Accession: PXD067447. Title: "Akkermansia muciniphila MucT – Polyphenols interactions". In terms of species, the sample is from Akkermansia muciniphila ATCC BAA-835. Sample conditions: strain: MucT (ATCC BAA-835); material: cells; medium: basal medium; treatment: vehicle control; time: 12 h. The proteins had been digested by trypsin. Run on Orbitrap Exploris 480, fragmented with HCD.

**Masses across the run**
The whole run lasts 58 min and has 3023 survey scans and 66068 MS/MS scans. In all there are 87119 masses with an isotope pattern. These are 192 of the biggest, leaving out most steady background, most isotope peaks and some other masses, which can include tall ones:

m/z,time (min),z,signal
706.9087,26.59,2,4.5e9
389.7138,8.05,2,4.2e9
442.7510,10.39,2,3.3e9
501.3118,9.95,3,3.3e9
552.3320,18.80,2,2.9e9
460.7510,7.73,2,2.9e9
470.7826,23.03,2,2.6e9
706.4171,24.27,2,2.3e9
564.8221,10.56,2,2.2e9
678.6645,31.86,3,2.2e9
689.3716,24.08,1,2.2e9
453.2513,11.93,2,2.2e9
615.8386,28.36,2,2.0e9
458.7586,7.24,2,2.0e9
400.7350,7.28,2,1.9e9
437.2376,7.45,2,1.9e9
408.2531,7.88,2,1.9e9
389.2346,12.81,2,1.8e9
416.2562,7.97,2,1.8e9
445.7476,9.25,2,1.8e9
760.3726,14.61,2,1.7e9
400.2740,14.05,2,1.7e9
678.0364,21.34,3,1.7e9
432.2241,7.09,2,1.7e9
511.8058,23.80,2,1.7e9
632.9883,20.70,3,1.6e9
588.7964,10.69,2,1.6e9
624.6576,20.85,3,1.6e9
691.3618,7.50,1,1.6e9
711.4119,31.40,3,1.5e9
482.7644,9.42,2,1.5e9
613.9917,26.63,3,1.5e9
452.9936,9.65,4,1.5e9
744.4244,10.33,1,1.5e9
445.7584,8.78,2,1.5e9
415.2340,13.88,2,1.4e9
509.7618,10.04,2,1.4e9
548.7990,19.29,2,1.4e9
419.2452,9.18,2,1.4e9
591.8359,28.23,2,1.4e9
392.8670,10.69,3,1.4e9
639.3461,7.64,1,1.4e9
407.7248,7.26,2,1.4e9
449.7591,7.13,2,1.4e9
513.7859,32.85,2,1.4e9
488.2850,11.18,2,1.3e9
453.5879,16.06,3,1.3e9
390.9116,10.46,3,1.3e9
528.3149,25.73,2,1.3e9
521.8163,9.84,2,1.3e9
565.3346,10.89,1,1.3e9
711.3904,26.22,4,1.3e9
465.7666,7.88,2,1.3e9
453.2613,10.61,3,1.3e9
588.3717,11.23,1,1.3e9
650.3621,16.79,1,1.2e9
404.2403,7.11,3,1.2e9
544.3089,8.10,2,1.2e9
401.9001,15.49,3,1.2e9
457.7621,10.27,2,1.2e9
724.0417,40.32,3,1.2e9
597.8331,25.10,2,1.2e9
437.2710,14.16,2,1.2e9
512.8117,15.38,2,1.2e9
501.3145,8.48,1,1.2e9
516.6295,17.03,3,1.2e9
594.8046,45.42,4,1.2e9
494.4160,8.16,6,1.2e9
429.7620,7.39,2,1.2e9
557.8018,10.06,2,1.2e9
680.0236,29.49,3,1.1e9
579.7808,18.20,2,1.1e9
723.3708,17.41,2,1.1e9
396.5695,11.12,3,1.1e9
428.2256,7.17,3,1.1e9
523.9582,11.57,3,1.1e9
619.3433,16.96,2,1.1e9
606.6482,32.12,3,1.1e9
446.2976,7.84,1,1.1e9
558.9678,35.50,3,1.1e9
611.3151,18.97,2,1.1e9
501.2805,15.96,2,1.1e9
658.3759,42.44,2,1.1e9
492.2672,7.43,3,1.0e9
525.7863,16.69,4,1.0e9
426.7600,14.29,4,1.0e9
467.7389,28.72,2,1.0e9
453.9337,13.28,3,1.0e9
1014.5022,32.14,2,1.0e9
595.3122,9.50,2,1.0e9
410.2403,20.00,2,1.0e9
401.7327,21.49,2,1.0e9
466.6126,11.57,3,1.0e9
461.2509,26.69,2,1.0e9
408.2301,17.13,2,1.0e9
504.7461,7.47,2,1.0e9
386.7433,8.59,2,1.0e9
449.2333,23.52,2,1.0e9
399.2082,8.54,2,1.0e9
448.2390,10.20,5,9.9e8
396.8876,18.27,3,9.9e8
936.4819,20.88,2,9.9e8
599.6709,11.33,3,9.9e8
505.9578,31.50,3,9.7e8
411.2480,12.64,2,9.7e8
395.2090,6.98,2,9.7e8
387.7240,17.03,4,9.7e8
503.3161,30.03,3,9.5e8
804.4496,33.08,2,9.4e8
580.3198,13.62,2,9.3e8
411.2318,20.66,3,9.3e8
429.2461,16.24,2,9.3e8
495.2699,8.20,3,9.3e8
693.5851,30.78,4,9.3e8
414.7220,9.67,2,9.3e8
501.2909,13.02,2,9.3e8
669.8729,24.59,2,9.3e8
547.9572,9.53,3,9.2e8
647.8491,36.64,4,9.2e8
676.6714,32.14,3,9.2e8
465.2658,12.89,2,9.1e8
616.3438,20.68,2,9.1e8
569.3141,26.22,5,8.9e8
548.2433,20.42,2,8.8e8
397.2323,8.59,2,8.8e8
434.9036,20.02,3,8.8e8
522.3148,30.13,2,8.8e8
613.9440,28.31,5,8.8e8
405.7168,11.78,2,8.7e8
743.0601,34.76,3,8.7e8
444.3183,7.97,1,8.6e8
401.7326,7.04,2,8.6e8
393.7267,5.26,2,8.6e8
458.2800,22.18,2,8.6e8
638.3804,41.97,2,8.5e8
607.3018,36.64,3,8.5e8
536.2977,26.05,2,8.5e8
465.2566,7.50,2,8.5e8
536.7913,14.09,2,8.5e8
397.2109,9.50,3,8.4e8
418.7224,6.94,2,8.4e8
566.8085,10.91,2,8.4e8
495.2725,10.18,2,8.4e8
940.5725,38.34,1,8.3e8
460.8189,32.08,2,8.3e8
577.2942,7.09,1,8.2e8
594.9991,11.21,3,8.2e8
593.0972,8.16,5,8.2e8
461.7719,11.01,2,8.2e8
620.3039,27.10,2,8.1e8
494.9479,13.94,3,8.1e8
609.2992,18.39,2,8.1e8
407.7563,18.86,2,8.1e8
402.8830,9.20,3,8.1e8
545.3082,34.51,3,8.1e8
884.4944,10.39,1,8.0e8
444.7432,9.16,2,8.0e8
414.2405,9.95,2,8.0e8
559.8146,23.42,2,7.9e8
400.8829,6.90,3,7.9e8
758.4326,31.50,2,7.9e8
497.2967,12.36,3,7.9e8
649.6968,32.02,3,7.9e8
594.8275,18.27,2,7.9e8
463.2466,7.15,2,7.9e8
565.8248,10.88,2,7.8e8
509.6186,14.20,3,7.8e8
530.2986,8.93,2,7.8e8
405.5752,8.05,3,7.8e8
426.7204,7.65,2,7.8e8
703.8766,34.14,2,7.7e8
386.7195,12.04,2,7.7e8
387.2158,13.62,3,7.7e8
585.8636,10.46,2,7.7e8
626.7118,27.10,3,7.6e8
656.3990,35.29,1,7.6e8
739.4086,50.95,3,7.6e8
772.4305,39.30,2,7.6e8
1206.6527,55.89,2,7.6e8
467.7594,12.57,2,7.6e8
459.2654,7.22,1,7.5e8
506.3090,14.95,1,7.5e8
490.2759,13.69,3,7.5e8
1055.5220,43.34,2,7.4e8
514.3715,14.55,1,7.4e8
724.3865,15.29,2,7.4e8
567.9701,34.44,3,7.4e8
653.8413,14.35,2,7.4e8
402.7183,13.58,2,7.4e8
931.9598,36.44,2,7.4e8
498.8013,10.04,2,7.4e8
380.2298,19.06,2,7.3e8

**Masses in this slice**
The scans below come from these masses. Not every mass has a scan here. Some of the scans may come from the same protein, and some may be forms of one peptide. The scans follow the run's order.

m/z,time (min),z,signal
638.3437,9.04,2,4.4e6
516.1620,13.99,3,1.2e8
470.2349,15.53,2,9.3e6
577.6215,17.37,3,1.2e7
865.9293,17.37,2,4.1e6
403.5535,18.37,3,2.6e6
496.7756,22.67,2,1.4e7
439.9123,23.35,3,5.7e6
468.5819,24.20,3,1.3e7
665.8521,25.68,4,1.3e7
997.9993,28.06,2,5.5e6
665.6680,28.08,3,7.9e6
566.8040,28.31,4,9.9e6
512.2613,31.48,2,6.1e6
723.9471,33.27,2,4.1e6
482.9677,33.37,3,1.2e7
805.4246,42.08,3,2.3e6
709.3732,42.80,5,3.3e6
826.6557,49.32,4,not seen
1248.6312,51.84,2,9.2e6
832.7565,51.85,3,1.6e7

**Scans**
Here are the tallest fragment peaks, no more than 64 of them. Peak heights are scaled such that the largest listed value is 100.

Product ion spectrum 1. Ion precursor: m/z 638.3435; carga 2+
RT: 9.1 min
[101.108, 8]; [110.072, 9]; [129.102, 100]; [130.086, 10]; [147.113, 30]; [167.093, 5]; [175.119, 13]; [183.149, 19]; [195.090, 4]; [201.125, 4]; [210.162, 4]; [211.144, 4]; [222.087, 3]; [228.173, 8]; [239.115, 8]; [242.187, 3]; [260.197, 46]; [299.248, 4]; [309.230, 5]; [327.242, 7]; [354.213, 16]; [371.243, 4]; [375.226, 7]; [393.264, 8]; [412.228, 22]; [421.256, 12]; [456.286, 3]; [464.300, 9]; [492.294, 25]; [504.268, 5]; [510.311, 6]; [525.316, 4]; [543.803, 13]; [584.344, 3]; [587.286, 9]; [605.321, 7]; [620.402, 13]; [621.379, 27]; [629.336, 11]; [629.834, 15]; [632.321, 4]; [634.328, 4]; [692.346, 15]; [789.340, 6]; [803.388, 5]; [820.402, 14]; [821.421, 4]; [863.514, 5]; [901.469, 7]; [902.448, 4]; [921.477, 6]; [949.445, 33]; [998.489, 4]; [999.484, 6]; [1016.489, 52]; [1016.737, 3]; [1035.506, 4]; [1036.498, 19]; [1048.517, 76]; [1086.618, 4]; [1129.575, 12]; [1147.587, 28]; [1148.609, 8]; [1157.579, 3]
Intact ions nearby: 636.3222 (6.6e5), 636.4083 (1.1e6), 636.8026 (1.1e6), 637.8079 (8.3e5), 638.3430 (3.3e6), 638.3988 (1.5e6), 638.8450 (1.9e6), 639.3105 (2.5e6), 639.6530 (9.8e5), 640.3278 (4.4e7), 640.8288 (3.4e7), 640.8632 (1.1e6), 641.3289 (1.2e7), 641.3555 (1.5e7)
Match: KVVEQSTEDIK
ID confidence: 99%
Fragment annotation:
a1	101.108
y1-H2O	129.102
y1-NH3	130.086
y1	147.113
b2-H2O	210.162
b2-NH3	211.144
b2	228.173
y2-H2O	242.187
y2	260.197
a3	299.248
b3-H2O	309.230
b3	327.242
y3	375.226
b4	456.286
y4	504.268
b5	584.344
y5	605.321
precursor-H2O²⁺	629.336
precursor-NH3²⁺	629.834
y6	692.346
y7-NH3	803.388
y7	820.402
b8	901.469
y8	949.445
b9-H2O	998.489
b9	1016.489
y9	1048.517
b10	1129.575
y10	1147.587

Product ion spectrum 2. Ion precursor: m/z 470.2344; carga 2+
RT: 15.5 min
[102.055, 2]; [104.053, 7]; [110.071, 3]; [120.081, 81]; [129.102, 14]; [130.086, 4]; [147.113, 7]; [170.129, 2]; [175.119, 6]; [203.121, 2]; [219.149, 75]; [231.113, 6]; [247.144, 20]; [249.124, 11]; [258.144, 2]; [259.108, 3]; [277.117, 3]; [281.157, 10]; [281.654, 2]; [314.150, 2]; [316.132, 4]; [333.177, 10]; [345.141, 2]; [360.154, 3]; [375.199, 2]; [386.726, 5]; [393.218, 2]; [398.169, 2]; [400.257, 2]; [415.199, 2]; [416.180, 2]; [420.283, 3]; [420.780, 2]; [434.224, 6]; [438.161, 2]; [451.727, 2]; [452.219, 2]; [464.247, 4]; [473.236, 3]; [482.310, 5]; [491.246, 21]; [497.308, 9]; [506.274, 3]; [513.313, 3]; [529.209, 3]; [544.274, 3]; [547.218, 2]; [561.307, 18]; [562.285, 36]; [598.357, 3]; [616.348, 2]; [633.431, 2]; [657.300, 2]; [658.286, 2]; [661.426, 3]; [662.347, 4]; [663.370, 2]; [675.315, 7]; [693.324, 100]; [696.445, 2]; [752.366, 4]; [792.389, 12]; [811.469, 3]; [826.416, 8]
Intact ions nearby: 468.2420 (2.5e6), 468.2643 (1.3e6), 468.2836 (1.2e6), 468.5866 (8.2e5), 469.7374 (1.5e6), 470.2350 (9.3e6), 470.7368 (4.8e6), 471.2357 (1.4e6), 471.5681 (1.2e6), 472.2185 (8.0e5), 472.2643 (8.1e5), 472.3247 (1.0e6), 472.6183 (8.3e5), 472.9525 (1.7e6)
Match: FVMAGTGEK
ID confidence: 99%
Fragment annotation:
E immonium	102.055
M immonium	104.053
F immonium	120.081
y1-H2O	129.102
y1-NH3	130.086
y1	147.113
a2	219.149
b2	247.144
y2-H2O	258.144
y3	333.177
internal GTGE	345.141
y4	434.224
y5-H2O	473.236
y5	491.246
y6-H2O	544.274
y6	562.285
y7-H2O	675.315
y7	693.324
y8	792.389

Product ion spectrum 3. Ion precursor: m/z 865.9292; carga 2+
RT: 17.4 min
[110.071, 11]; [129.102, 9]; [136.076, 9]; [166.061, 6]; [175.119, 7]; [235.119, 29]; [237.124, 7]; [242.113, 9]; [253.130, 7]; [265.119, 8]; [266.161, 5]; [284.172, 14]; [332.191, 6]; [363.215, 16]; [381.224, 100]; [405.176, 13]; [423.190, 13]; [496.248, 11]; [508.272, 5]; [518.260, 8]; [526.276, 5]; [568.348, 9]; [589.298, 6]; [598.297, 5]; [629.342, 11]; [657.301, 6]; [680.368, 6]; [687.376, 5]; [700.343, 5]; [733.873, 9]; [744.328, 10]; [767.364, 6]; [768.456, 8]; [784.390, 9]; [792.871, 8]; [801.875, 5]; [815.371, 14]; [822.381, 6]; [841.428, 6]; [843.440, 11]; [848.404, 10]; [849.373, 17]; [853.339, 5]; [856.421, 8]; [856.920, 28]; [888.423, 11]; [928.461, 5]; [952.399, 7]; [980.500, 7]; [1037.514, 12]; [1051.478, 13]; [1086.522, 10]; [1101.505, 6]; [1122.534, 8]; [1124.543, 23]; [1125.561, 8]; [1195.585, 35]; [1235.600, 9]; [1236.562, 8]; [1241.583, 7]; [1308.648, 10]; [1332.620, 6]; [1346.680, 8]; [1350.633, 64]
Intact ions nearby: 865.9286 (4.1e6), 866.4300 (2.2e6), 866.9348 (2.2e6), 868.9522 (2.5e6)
Match: YTGTIASGHYAIDPHK
ID confidence: 99%
Fragment annotation:
H immonium	110.071
y1-H2O	129.102
Y immonium	136.076
internal PH	235.119
a2	237.124
b2	265.119
y2-H2O	266.161
y2	284.172
y3-H2O	363.215
y3	381.224
b4-H2O	405.176
b4	423.190
y4	496.248
b5-H2O	518.260
b6-H2O	589.298
y11²⁺	598.297
y6	680.368
y14²⁺	733.873
y15²⁺	784.390
b15²⁺	792.871
y7	843.440
precursor-H2O²⁺	856.920
b9	888.423
y8	980.500
y9	1037.514
b10	1051.478
b11	1122.534
y10	1124.543
y11	1195.585
b12	1235.600
y12	1308.648
b13-H2O	1332.620
b13	1350.633

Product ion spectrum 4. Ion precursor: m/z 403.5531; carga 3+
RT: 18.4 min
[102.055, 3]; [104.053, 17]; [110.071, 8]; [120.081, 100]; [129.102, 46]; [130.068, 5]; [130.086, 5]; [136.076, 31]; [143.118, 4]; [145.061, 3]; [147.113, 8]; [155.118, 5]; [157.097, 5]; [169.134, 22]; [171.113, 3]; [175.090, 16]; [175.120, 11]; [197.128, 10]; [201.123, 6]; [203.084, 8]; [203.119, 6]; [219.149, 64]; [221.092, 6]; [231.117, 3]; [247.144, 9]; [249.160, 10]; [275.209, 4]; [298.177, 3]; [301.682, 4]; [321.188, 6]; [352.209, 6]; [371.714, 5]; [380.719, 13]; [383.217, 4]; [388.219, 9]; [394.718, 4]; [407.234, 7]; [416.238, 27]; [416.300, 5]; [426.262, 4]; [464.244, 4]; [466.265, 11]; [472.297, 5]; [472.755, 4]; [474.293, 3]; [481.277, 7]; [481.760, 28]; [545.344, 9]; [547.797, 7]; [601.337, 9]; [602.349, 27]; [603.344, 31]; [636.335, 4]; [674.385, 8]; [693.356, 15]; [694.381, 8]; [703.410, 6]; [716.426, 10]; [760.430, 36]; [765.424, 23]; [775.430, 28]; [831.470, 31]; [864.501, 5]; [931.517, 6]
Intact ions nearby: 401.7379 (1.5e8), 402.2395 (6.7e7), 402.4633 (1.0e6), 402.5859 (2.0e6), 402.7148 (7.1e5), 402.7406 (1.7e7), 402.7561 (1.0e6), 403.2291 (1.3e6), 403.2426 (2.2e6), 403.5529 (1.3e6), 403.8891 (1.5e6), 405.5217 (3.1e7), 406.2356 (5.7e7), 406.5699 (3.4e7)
Compared with scan 2, the neutral mass is about 269.18 Da heavier. The peaks in common include that scan's b2. Moved by the same mass: scan 2's y1 to 416.300 (y3 here), y4 to 703.410 (y6 here), y5 to 760.430 (y7 here), y6 to 831.470 (y8 here).
Match: FVMAGTGEKLR
ID confidence: 99%
Fragment annotation:
E immonium	102.055
M immonium	104.053
F immonium	120.081
internal MA-CO	175.090
y1	175.120
internal MA	203.084
internal VM-CO	203.119
a2	219.149
internal VM	231.117
b2	247.144
y5²⁺	301.682
y6²⁺	352.209
y7-H2O²⁺	371.714
y7²⁺	380.719
y8-H2O²⁺	407.234
y8²⁺	416.238
y3	416.300
y9-H2O²⁺	472.755
y9²⁺	481.760
y4	545.344
y6	703.410
y7	760.430
y8	831.470

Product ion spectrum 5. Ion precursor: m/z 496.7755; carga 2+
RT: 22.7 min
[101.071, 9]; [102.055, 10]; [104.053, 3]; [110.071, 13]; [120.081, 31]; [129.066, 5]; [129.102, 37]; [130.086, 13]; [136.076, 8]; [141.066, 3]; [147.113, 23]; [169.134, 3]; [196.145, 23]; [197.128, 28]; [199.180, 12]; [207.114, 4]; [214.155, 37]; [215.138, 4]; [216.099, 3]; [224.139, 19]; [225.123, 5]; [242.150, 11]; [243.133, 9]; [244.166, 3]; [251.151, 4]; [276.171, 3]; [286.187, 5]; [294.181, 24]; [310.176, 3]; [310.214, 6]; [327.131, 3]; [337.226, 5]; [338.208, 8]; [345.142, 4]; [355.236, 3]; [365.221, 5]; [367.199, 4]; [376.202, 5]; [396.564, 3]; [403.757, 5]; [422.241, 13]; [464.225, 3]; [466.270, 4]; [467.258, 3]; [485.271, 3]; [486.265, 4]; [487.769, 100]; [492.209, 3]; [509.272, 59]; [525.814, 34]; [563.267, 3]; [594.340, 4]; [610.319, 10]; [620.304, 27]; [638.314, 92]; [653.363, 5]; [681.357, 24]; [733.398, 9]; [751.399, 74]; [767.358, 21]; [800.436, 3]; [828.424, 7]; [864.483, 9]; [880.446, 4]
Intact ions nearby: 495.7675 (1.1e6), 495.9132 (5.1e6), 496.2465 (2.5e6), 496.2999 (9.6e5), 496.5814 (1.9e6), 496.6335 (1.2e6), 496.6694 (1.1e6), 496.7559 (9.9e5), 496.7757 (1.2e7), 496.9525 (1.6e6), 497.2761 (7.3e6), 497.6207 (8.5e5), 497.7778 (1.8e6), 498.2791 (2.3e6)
Match: QLIESGAFK
ID confidence: 99%
Fragment annotation:
a1	101.071
E immonium	102.055
F immonium	120.081
internal GA	129.066
y1-H2O	129.102
y1-NH3	130.086
y1	147.113
a2	214.155
internal IE-CO	215.138
internal SGA	216.099
b2-H2O	224.139
b2-NH3	225.123
b2	242.150
internal IE	243.133
y2-H2O	276.171
y2	294.181
b3-H2O	337.226
b3-NH3	338.208
internal ESGA	345.142
b3	355.236
y3	365.221
y7-H2O²⁺	367.199
y7²⁺	376.202
y4	422.241
b4-H2O	466.270
precursor-H2O²⁺	487.769
y5	509.272
b6-H2O	610.319
y6-H2O	620.304
y6	638.314
b7-H2O	681.357
y7	751.399
b8-H2O	828.424
y8	864.483

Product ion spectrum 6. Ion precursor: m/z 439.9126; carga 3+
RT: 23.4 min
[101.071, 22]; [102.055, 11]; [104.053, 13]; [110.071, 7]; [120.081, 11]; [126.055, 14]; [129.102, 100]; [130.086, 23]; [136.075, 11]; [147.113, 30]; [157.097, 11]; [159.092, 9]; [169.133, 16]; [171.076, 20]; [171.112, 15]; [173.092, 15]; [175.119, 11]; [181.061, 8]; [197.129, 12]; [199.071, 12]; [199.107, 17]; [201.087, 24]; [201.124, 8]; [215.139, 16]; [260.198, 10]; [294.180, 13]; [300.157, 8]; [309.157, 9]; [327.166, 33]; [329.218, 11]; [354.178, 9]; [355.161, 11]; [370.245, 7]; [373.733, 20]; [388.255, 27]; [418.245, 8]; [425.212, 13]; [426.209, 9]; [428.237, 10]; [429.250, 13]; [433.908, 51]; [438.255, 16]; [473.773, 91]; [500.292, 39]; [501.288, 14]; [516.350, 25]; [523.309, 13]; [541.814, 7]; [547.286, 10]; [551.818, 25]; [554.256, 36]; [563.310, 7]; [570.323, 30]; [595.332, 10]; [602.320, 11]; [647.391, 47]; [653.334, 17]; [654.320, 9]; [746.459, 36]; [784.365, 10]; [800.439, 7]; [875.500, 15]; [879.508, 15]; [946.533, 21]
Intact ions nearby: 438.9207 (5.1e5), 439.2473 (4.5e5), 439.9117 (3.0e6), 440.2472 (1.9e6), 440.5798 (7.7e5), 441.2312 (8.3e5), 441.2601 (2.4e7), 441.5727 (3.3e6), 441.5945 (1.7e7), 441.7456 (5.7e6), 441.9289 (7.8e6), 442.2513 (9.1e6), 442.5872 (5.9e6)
Match: QSGVAEVMKGALK
ID confidence: 99%
Fragment annotation:
a1	101.071
E immonium	102.055
M immonium	104.053
y1-H2O	129.102
y1-NH3	130.086
y1	147.113
internal GV	157.097
internal VA	171.112
internal AE-CO	173.092
b2-NH3	199.071
internal AE	201.087
y2	260.198
internal VAE	300.157
b4-H2O	354.178
b4-NH3	355.161
y4-H2O	370.245
y7²⁺	373.733
y4	388.255
b5-H2O	425.212
y8-H2O²⁺	429.250
precursor-H2O³⁺	433.908
y8²⁺	438.255
y9²⁺	473.773
y5	516.350
y10²⁺	523.309
y11²⁺	551.818
b6-H2O	554.256
y12²⁺	595.332
y6	647.391
y7	746.459
b8-H2O	784.365
y8	875.500
y9	946.533

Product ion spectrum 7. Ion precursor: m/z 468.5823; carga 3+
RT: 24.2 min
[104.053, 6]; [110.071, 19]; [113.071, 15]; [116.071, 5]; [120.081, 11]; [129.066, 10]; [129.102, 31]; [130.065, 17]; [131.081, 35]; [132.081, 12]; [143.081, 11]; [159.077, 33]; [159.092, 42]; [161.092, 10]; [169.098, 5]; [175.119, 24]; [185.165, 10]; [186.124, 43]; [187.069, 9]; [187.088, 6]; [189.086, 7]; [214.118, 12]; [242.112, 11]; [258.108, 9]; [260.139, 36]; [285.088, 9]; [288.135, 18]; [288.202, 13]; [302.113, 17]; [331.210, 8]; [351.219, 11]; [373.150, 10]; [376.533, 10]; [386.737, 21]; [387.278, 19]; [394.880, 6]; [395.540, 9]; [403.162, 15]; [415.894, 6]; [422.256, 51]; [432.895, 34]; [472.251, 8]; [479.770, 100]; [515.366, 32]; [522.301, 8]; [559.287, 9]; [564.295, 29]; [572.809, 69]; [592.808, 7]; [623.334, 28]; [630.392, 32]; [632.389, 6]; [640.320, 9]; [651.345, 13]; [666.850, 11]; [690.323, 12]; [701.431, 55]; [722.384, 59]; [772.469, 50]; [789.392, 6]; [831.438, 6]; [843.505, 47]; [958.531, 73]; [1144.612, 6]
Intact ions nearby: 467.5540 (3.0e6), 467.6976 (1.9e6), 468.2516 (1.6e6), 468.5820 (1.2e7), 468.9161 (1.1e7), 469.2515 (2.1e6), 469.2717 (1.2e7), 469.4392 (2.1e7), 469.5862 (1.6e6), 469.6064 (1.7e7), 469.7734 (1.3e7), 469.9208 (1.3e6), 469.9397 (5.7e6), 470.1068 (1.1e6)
Match: ASTWDAAADKVIR
ID confidence: 99%
Fragment annotation:
a2	131.081
internal AA	143.081
b2	159.077
W immonium	159.092
internal ST-CO	161.092
y1	175.119
internal ST	189.086
internal AAA	214.118
b3-H2O	242.112
internal DAA	258.108
internal TW-CO	260.139
internal TW	288.135
y2	288.202
internal WD	302.113
y6²⁺	351.219
internal WDA	373.150
y7²⁺	386.737
internal TWD	403.162
y11³⁺	415.894
y8²⁺	422.256
y9²⁺	479.770
y4	515.366
y10-NH3²⁺	564.295
y10²⁺	572.809
y11²⁺	623.334
y5	630.392
y12²⁺	666.850
y6	701.431
y7	772.469
y8	843.505
y9	958.531
y10	1144.612

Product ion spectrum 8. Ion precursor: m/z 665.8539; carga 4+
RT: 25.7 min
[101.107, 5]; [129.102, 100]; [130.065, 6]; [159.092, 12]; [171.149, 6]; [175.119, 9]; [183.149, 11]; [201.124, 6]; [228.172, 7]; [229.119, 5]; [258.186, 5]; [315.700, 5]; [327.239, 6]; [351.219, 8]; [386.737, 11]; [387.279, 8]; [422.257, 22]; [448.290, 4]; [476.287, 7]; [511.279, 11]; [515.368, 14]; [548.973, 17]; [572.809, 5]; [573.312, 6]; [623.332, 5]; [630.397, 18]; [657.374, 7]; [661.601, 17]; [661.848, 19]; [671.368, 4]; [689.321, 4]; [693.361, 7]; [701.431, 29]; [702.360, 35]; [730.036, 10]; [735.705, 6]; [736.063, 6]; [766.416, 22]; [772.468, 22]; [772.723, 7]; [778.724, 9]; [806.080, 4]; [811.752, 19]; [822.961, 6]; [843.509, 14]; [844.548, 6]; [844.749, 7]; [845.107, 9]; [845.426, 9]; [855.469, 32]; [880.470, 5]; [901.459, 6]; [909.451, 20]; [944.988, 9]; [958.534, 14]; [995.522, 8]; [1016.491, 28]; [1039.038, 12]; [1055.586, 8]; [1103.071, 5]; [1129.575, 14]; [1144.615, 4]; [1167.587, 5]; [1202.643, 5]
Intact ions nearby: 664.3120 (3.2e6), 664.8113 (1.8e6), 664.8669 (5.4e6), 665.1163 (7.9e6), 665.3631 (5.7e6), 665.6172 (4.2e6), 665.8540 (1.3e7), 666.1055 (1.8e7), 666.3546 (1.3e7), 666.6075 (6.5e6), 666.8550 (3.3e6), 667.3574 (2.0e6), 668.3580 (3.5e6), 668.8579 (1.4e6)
Against scan 7, this peptide measures about 1256.66 Da heavier. The peaks in common include scan 7's y7, y7²⁺, y8, y8²⁺, y9, y10, y10²⁺ and y11²⁺.
Match: KVVEQSTEDIKASTWDAAADKVIR
ID confidence: 99%
Fragment annotation:
a1	101.107
W immonium	159.092
y1	175.119
internal VE-CO	201.124
b2	228.172
internal VE	229.119
y4²⁺	258.186
y5²⁺	315.700
b3	327.239
y6²⁺	351.219
y7²⁺	386.737
y8²⁺	422.257
y14³⁺	511.279
y4	515.368
y15³⁺	548.973
y10²⁺	572.809
y10²⁺ 13C	573.312
y11²⁺	623.332
y5	630.397
precursor-NH3⁴⁺	661.601
precursor-NH3⁴⁺ 13C	661.848
b6	671.368
y13-H2O²⁺	693.361
y6	701.431
y13²⁺	702.360
y20³⁺	735.705
y14²⁺	766.416
y7	772.468
y21³⁺	778.724
y22³⁺	811.752
y15²⁺	822.961
y8	843.509
y16²⁺	880.470
b8	901.459
b16²⁺	909.451
y17²⁺	944.988
y9	958.534
y18²⁺	995.522
b9	1016.491
y19²⁺	1039.038
y20²⁺	1103.071
b10	1129.575
y10	1144.615
y21²⁺	1167.587

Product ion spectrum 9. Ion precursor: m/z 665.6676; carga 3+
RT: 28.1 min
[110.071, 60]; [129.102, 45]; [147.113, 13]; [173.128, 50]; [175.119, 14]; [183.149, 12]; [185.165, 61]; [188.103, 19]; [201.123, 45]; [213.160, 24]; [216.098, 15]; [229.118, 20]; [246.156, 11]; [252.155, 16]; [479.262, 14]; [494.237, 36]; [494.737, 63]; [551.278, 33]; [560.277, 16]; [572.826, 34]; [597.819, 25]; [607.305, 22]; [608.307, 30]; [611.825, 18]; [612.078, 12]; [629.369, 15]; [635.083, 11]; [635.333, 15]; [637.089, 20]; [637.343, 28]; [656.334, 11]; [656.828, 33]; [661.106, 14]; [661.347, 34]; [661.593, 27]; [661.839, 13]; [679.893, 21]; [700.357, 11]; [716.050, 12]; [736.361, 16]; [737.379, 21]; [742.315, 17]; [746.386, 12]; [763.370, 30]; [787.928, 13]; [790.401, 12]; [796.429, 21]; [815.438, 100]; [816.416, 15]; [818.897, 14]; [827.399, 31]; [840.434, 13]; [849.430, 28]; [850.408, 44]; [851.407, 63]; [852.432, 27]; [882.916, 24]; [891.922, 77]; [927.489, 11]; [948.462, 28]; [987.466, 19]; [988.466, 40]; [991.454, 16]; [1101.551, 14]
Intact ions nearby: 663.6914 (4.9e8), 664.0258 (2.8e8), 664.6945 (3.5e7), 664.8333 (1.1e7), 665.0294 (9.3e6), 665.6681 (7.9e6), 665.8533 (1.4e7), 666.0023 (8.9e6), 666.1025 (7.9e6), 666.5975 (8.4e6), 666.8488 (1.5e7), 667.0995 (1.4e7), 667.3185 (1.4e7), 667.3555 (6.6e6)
Match: VLEQTDDVRFVMAGTGEK
ID confidence: 90%
Fragment annotation:
y1-H2O	129.102
y1	147.113
a2	185.165
b2	213.160
internal GTG	216.098
y11²⁺	597.819
y14²⁺	763.370
y15²⁺	827.399
y16-H2O²⁺	882.916
y16²⁺	891.922
y17²⁺	948.462

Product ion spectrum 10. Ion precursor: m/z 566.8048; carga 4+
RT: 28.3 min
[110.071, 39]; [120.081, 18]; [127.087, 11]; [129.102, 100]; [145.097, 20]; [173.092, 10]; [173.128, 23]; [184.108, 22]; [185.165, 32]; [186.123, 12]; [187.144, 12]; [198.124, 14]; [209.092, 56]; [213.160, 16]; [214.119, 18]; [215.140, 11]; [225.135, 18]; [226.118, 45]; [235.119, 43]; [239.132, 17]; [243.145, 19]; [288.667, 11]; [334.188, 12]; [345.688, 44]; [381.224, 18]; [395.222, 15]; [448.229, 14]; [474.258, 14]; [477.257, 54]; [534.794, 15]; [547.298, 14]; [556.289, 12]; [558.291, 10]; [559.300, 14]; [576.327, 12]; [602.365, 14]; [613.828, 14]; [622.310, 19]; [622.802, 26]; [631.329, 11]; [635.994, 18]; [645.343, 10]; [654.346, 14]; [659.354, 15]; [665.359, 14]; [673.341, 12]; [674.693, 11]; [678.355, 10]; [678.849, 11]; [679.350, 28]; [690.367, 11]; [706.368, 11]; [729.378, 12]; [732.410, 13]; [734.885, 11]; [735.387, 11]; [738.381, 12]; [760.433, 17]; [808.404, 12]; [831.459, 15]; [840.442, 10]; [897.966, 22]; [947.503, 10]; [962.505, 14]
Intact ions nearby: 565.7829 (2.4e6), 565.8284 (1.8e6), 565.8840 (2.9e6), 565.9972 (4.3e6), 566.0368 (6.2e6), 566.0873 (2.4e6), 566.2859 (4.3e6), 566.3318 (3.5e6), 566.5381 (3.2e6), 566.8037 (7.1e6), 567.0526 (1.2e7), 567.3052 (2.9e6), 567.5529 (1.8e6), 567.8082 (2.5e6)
Against scan 9, the neutral mass is about 269.21 Da heavier. Recurring here: that scan's b2. Shifted by that mass, divided by the ion's charge: that scan's y11²⁺ to 732.410 (y13²⁺ here), y14²⁺ to 897.966 (y16²⁺ here).
Match: VLEQTDDVRFVMAGTGEKLR
ID confidence: 90%
Fragment annotation:
F immonium	120.081
a2	185.165
b2	213.160
y5	602.365
y13²⁺	732.410
y7	760.433
y8	831.459
y16²⁺	897.966
y9	962.505

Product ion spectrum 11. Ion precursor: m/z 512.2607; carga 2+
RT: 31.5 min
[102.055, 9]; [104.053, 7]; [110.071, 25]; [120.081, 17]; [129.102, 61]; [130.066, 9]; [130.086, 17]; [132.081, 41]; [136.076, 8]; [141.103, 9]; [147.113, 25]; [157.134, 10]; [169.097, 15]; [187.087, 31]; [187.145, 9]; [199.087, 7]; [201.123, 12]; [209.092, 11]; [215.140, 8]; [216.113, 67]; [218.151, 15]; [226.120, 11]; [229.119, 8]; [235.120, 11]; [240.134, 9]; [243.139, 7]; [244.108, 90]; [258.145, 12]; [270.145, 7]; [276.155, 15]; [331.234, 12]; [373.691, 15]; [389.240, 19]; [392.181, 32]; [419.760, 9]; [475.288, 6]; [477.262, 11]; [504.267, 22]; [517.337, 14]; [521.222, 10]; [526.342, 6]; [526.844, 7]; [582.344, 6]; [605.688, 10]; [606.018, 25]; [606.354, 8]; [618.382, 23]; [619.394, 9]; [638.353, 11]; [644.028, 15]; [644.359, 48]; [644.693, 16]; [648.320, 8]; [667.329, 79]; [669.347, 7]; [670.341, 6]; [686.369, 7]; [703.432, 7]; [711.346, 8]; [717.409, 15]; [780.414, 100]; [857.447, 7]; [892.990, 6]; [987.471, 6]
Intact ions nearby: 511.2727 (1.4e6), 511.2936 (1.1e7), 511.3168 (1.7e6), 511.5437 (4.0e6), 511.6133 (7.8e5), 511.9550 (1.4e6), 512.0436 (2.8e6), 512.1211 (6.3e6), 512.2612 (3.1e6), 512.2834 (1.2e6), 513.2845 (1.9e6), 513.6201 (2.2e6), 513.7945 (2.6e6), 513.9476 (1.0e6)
Match: GWIYDIEK
ID confidence: 99%
Fragment annotation:
E immonium	102.055
y1-H2O	129.102
y1-NH3	130.086
Y immonium	136.076
y1	147.113
a2	216.113
b2	244.108
y2-H2O	258.145
y2	276.155
y3	389.240
internal IYD	392.181
y4	504.267
internal YDIE	521.222
y5	667.329
y6	780.414

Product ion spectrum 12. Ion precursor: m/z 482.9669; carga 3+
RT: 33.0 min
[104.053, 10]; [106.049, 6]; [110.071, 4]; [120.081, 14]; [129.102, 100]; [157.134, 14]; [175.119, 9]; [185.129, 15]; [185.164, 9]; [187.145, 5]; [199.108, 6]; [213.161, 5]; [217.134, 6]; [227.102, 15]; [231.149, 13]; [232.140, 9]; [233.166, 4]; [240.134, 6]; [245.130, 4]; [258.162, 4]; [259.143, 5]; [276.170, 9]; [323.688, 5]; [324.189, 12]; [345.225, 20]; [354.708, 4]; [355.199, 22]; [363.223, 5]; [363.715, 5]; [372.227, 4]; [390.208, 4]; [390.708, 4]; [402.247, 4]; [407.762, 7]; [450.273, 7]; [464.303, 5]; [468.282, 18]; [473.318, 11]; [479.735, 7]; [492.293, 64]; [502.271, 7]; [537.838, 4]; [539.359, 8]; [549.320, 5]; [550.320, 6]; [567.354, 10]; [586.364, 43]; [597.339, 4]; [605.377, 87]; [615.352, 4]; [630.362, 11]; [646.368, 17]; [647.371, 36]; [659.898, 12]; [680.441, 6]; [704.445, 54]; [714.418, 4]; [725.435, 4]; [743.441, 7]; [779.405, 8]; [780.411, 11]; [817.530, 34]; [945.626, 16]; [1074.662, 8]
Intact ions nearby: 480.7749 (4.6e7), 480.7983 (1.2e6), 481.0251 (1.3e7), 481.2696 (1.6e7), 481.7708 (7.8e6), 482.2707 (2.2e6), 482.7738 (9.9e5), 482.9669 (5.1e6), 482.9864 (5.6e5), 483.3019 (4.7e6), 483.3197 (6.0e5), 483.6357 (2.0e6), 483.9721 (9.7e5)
Match: KFPEKLVLFLGR
ID confidence: 99%
Fragment annotation:
F immonium	120.081
y1	175.119
internal LV-CO	185.164
internal PE-CO	199.108
internal LV	213.161
internal FP-CO	217.134
internal PE	227.102
y2	232.140
internal FP	245.130
b2-H2O	258.162
b2-NH3	259.143
b2	276.170
y3	345.225
internal PEK	355.199
b6-H2O²⁺	363.223
b6-NH3²⁺	363.715
b6²⁺	372.227
internal PEKL	468.282
y8²⁺	473.318
y4	492.293
b4	502.271
y9²⁺	537.838
internal PEKLV	567.354
y10²⁺	586.364
y5	605.377
b5	630.362
y11²⁺	659.898
y6	704.445
b6-H2O	725.435
b6	743.441
y7	817.530
y8	945.626
y9	1074.662

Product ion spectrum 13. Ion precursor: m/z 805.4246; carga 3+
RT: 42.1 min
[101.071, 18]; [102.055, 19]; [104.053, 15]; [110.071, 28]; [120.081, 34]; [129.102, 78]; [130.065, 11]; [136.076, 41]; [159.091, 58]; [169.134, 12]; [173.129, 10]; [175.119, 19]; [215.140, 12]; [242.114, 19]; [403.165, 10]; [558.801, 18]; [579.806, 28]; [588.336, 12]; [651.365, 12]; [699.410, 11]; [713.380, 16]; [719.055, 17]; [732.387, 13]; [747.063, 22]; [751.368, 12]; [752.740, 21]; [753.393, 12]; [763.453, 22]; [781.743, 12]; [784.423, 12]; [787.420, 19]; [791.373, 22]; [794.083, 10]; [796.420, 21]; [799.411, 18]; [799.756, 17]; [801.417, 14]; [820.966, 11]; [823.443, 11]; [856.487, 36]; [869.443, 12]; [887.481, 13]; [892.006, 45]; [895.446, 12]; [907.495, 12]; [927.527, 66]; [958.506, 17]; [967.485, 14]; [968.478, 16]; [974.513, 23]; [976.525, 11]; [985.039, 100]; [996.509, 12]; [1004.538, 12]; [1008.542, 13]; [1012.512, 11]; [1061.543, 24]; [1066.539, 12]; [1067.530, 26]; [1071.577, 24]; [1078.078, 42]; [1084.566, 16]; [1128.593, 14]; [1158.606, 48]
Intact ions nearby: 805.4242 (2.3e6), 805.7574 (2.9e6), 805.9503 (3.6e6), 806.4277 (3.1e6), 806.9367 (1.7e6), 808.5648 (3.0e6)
Relative to scan 7, this peptide measures about 1010.53 Da heavier. Shared peaks include scan 7's y1. Moved by the same mass, divided by the ion's charge: that scan's y6²⁺ to 856.487 (y14²⁺ here), y7²⁺ to 892.006 (y15²⁺ here), y8²⁺ to 927.527 (y16²⁺ here), y9²⁺ to 985.039 (y17²⁺ here), y10²⁺ to 1078.078 (y18²⁺ here).
Match: ASTWDAAADKVIRVYEHVLNR
ID confidence: 99%
Fragment annotation:
E immonium	102.055
H immonium	110.071
Y immonium	136.076
W immonium	159.091
y1	175.119
b3-H2O	242.114
internal TWD	403.165
y11²⁺	699.410
y18³⁺	719.055
y19³⁺	752.740
y12²⁺	763.453
y20³⁺	781.743
precursor-NH3³⁺	799.756
y13²⁺	820.966
y14²⁺	856.487
y15²⁺	892.006
y16²⁺	927.527
y17-NH3²⁺	976.525
y17²⁺	985.039
y18²⁺	1078.078
y19²⁺	1128.593

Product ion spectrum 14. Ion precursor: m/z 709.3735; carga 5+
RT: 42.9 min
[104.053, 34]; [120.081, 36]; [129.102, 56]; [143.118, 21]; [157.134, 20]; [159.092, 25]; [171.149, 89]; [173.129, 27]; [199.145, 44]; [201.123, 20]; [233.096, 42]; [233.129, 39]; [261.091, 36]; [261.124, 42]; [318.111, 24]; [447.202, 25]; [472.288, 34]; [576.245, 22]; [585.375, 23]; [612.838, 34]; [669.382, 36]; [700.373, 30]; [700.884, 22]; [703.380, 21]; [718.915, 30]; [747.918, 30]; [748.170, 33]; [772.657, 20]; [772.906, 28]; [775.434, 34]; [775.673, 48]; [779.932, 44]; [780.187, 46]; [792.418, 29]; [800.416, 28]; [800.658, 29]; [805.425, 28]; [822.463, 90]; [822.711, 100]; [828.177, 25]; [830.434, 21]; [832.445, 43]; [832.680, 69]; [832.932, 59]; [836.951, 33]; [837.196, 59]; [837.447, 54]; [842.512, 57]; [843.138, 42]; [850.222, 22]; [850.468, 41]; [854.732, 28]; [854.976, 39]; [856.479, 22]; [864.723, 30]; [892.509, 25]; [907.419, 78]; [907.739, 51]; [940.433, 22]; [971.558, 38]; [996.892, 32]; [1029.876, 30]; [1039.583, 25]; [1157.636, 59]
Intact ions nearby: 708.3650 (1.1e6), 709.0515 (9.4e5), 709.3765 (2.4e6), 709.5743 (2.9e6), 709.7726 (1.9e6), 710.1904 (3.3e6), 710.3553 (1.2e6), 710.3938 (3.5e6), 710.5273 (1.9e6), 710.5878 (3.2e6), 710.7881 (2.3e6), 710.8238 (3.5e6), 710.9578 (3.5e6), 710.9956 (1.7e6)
Match: VVEQSTEDIKASTWDAAADKVIRVYEHVLNR
ID confidence: 60%
Fragment annotation:
W immonium	159.092
a2	171.149
b2	199.145
y21³⁺	805.425
y14²⁺	856.479
b17-H2O²⁺	907.419
y27³⁺	1029.876

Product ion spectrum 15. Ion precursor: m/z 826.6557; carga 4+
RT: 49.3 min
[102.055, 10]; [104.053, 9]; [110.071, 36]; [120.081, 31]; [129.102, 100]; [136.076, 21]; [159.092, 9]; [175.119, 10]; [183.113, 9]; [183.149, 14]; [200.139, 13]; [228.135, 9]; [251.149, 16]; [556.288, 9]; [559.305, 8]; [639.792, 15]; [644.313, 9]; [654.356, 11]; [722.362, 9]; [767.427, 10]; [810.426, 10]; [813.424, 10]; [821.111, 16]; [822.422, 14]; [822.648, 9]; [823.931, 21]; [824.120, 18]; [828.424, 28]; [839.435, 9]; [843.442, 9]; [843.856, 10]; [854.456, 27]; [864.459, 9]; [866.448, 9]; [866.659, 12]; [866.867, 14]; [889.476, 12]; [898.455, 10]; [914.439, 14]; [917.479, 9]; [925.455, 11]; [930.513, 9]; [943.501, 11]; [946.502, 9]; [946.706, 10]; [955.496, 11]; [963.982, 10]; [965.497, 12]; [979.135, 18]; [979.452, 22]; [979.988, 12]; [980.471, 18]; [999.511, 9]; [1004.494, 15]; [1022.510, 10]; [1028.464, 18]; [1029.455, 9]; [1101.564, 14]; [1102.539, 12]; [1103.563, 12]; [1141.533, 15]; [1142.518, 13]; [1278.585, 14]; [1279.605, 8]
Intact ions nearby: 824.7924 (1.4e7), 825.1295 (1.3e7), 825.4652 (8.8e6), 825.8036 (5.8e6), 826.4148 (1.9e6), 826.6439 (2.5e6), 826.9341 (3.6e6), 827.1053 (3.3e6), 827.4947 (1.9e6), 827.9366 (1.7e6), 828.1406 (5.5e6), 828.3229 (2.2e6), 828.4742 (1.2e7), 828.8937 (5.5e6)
Match: GALKADFWDVNKMAEHIVHLCTDEELYR
ID confidence: 90%
Fragment annotation:
E immonium	102.055
M immonium	104.053
H immonium	110.071
F immonium	120.081
Y immonium	136.076
W immonium	159.092
y1	175.119
y10²⁺	639.792
y15²⁺	914.439
b17²⁺	963.982
b9	1004.494
b10	1103.563
y9	1141.533
y10	1278.585

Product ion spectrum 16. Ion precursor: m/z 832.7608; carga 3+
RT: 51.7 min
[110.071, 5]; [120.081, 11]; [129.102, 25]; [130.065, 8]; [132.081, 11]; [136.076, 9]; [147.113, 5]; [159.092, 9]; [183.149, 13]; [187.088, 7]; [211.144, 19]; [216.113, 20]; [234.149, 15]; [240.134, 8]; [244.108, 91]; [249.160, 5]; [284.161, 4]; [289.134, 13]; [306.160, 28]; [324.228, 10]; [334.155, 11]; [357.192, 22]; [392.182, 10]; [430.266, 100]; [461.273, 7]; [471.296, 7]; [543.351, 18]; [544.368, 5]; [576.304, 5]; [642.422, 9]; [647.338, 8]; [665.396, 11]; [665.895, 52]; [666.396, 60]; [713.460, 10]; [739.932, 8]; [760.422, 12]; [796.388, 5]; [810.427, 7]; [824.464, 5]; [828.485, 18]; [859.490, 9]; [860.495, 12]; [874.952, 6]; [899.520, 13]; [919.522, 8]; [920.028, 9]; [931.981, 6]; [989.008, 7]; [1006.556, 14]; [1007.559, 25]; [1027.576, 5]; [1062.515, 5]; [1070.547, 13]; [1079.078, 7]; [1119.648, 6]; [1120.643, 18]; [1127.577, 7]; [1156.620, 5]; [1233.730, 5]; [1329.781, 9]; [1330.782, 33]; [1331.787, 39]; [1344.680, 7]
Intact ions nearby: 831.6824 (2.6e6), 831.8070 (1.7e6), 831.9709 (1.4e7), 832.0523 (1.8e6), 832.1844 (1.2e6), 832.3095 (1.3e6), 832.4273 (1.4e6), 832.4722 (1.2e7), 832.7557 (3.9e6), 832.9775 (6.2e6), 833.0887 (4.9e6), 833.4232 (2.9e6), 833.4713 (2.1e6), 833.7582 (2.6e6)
Match: GWIYDIEKFGMEQADAVIPVSK
ID confidence: 90%
Fragment annotation:
F immonium	120.081
y1-H2O	129.102
Y immonium	136.076
y1	147.113
W immonium	159.092
internal IP-CO	183.149
internal IP	211.144
a2	216.113
b2	244.108
internal PVS	284.161
b3	357.192
internal IYD	392.182
y4	430.266
y5	543.351
y6	642.422
y7	713.460
y15²⁺	810.427
y8	828.485
y16²⁺	874.952
y9	899.520
y18²⁺	989.008
y10	1027.576
y19²⁺	1070.547
y11	1156.620
y13	1344.680
Looks chimeric with: WFPLLFVLADGKEK, charge 2, m/z 831.97; its peaks: b2 334.155, y4 461.273, y5 576.304, y6 647.338, y7 760.422, y8 859.490, y9 1006.556, y10 1119.648, y12 1329.781

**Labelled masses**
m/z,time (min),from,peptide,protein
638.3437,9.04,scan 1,KVVEQSTEDIK,starch synthase (B2UN72)
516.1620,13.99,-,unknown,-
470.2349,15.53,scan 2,FVMAGTGEK,starch synthase (B2UN72)
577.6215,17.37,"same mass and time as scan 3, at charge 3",YTGTIASGHYAIDPHK,starch synthase (B2UN72)
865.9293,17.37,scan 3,YTGTIASGHYAIDPHK,starch synthase (B2UN72)
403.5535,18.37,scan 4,FVMAGTGEKLR,starch synthase (B2UN72)
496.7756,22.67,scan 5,QLIESGAFK,starch synthase (B2UN72)
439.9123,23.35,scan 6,QSGVAEVMKGALK,starch synthase (B2UN72)
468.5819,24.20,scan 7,ASTWDAAADKVIR,starch synthase (B2UN72)
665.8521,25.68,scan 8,KVVEQSTEDIKASTWDAAADKVIR,starch synthase (B2UN72)
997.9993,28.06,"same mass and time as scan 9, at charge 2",VLEQTDDVRFVMAGTGEK,starch synthase (B2UN72)
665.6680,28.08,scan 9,VLEQTDDVRFVMAGTGEK,starch synthase (B2UN72)
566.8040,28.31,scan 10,VLEQTDDVRFVMAGTGEKLR,starch synthase (B2UN72)
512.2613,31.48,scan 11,GWIYDIEK,starch synthase (B2UN72)
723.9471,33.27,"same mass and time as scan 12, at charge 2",KFPEKLVLFLGR,starch synthase (B2UN72)
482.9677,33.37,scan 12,KFPEKLVLFLGR,starch synthase (B2UN72)
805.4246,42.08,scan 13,ASTWDAAADKVIRVYEHVLNR,starch synthase (B2UN72)
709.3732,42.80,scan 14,VVEQSTEDIKASTWDAAADKVIRVYEHVLNR (uncertain),"starch synthase (B2UN72), if the peptide is right"
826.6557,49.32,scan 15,GALKADFWDVNKMAEHIVHLCTDEELYR,starch synthase (B2UN72)
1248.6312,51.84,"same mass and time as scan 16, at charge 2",GWIYDIEKFGMEQADAVIPVSK,starch synthase (B2UN72)
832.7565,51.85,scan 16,GWIYDIEKFGMEQADAVIPVSK,starch synthase (B2UN72)

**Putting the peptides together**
- Scans 1, 2, 3, 4, 5, 6, 7, 8, 9, 10, 11, 12, 13, 15 and 16: 15 peptides of starch synthase (Amuc_1869, B2UN72). These scans cover residues 197-234, 253-264, 281-309 and 364-432 of its 432 residues. Scan 14 may belong here too.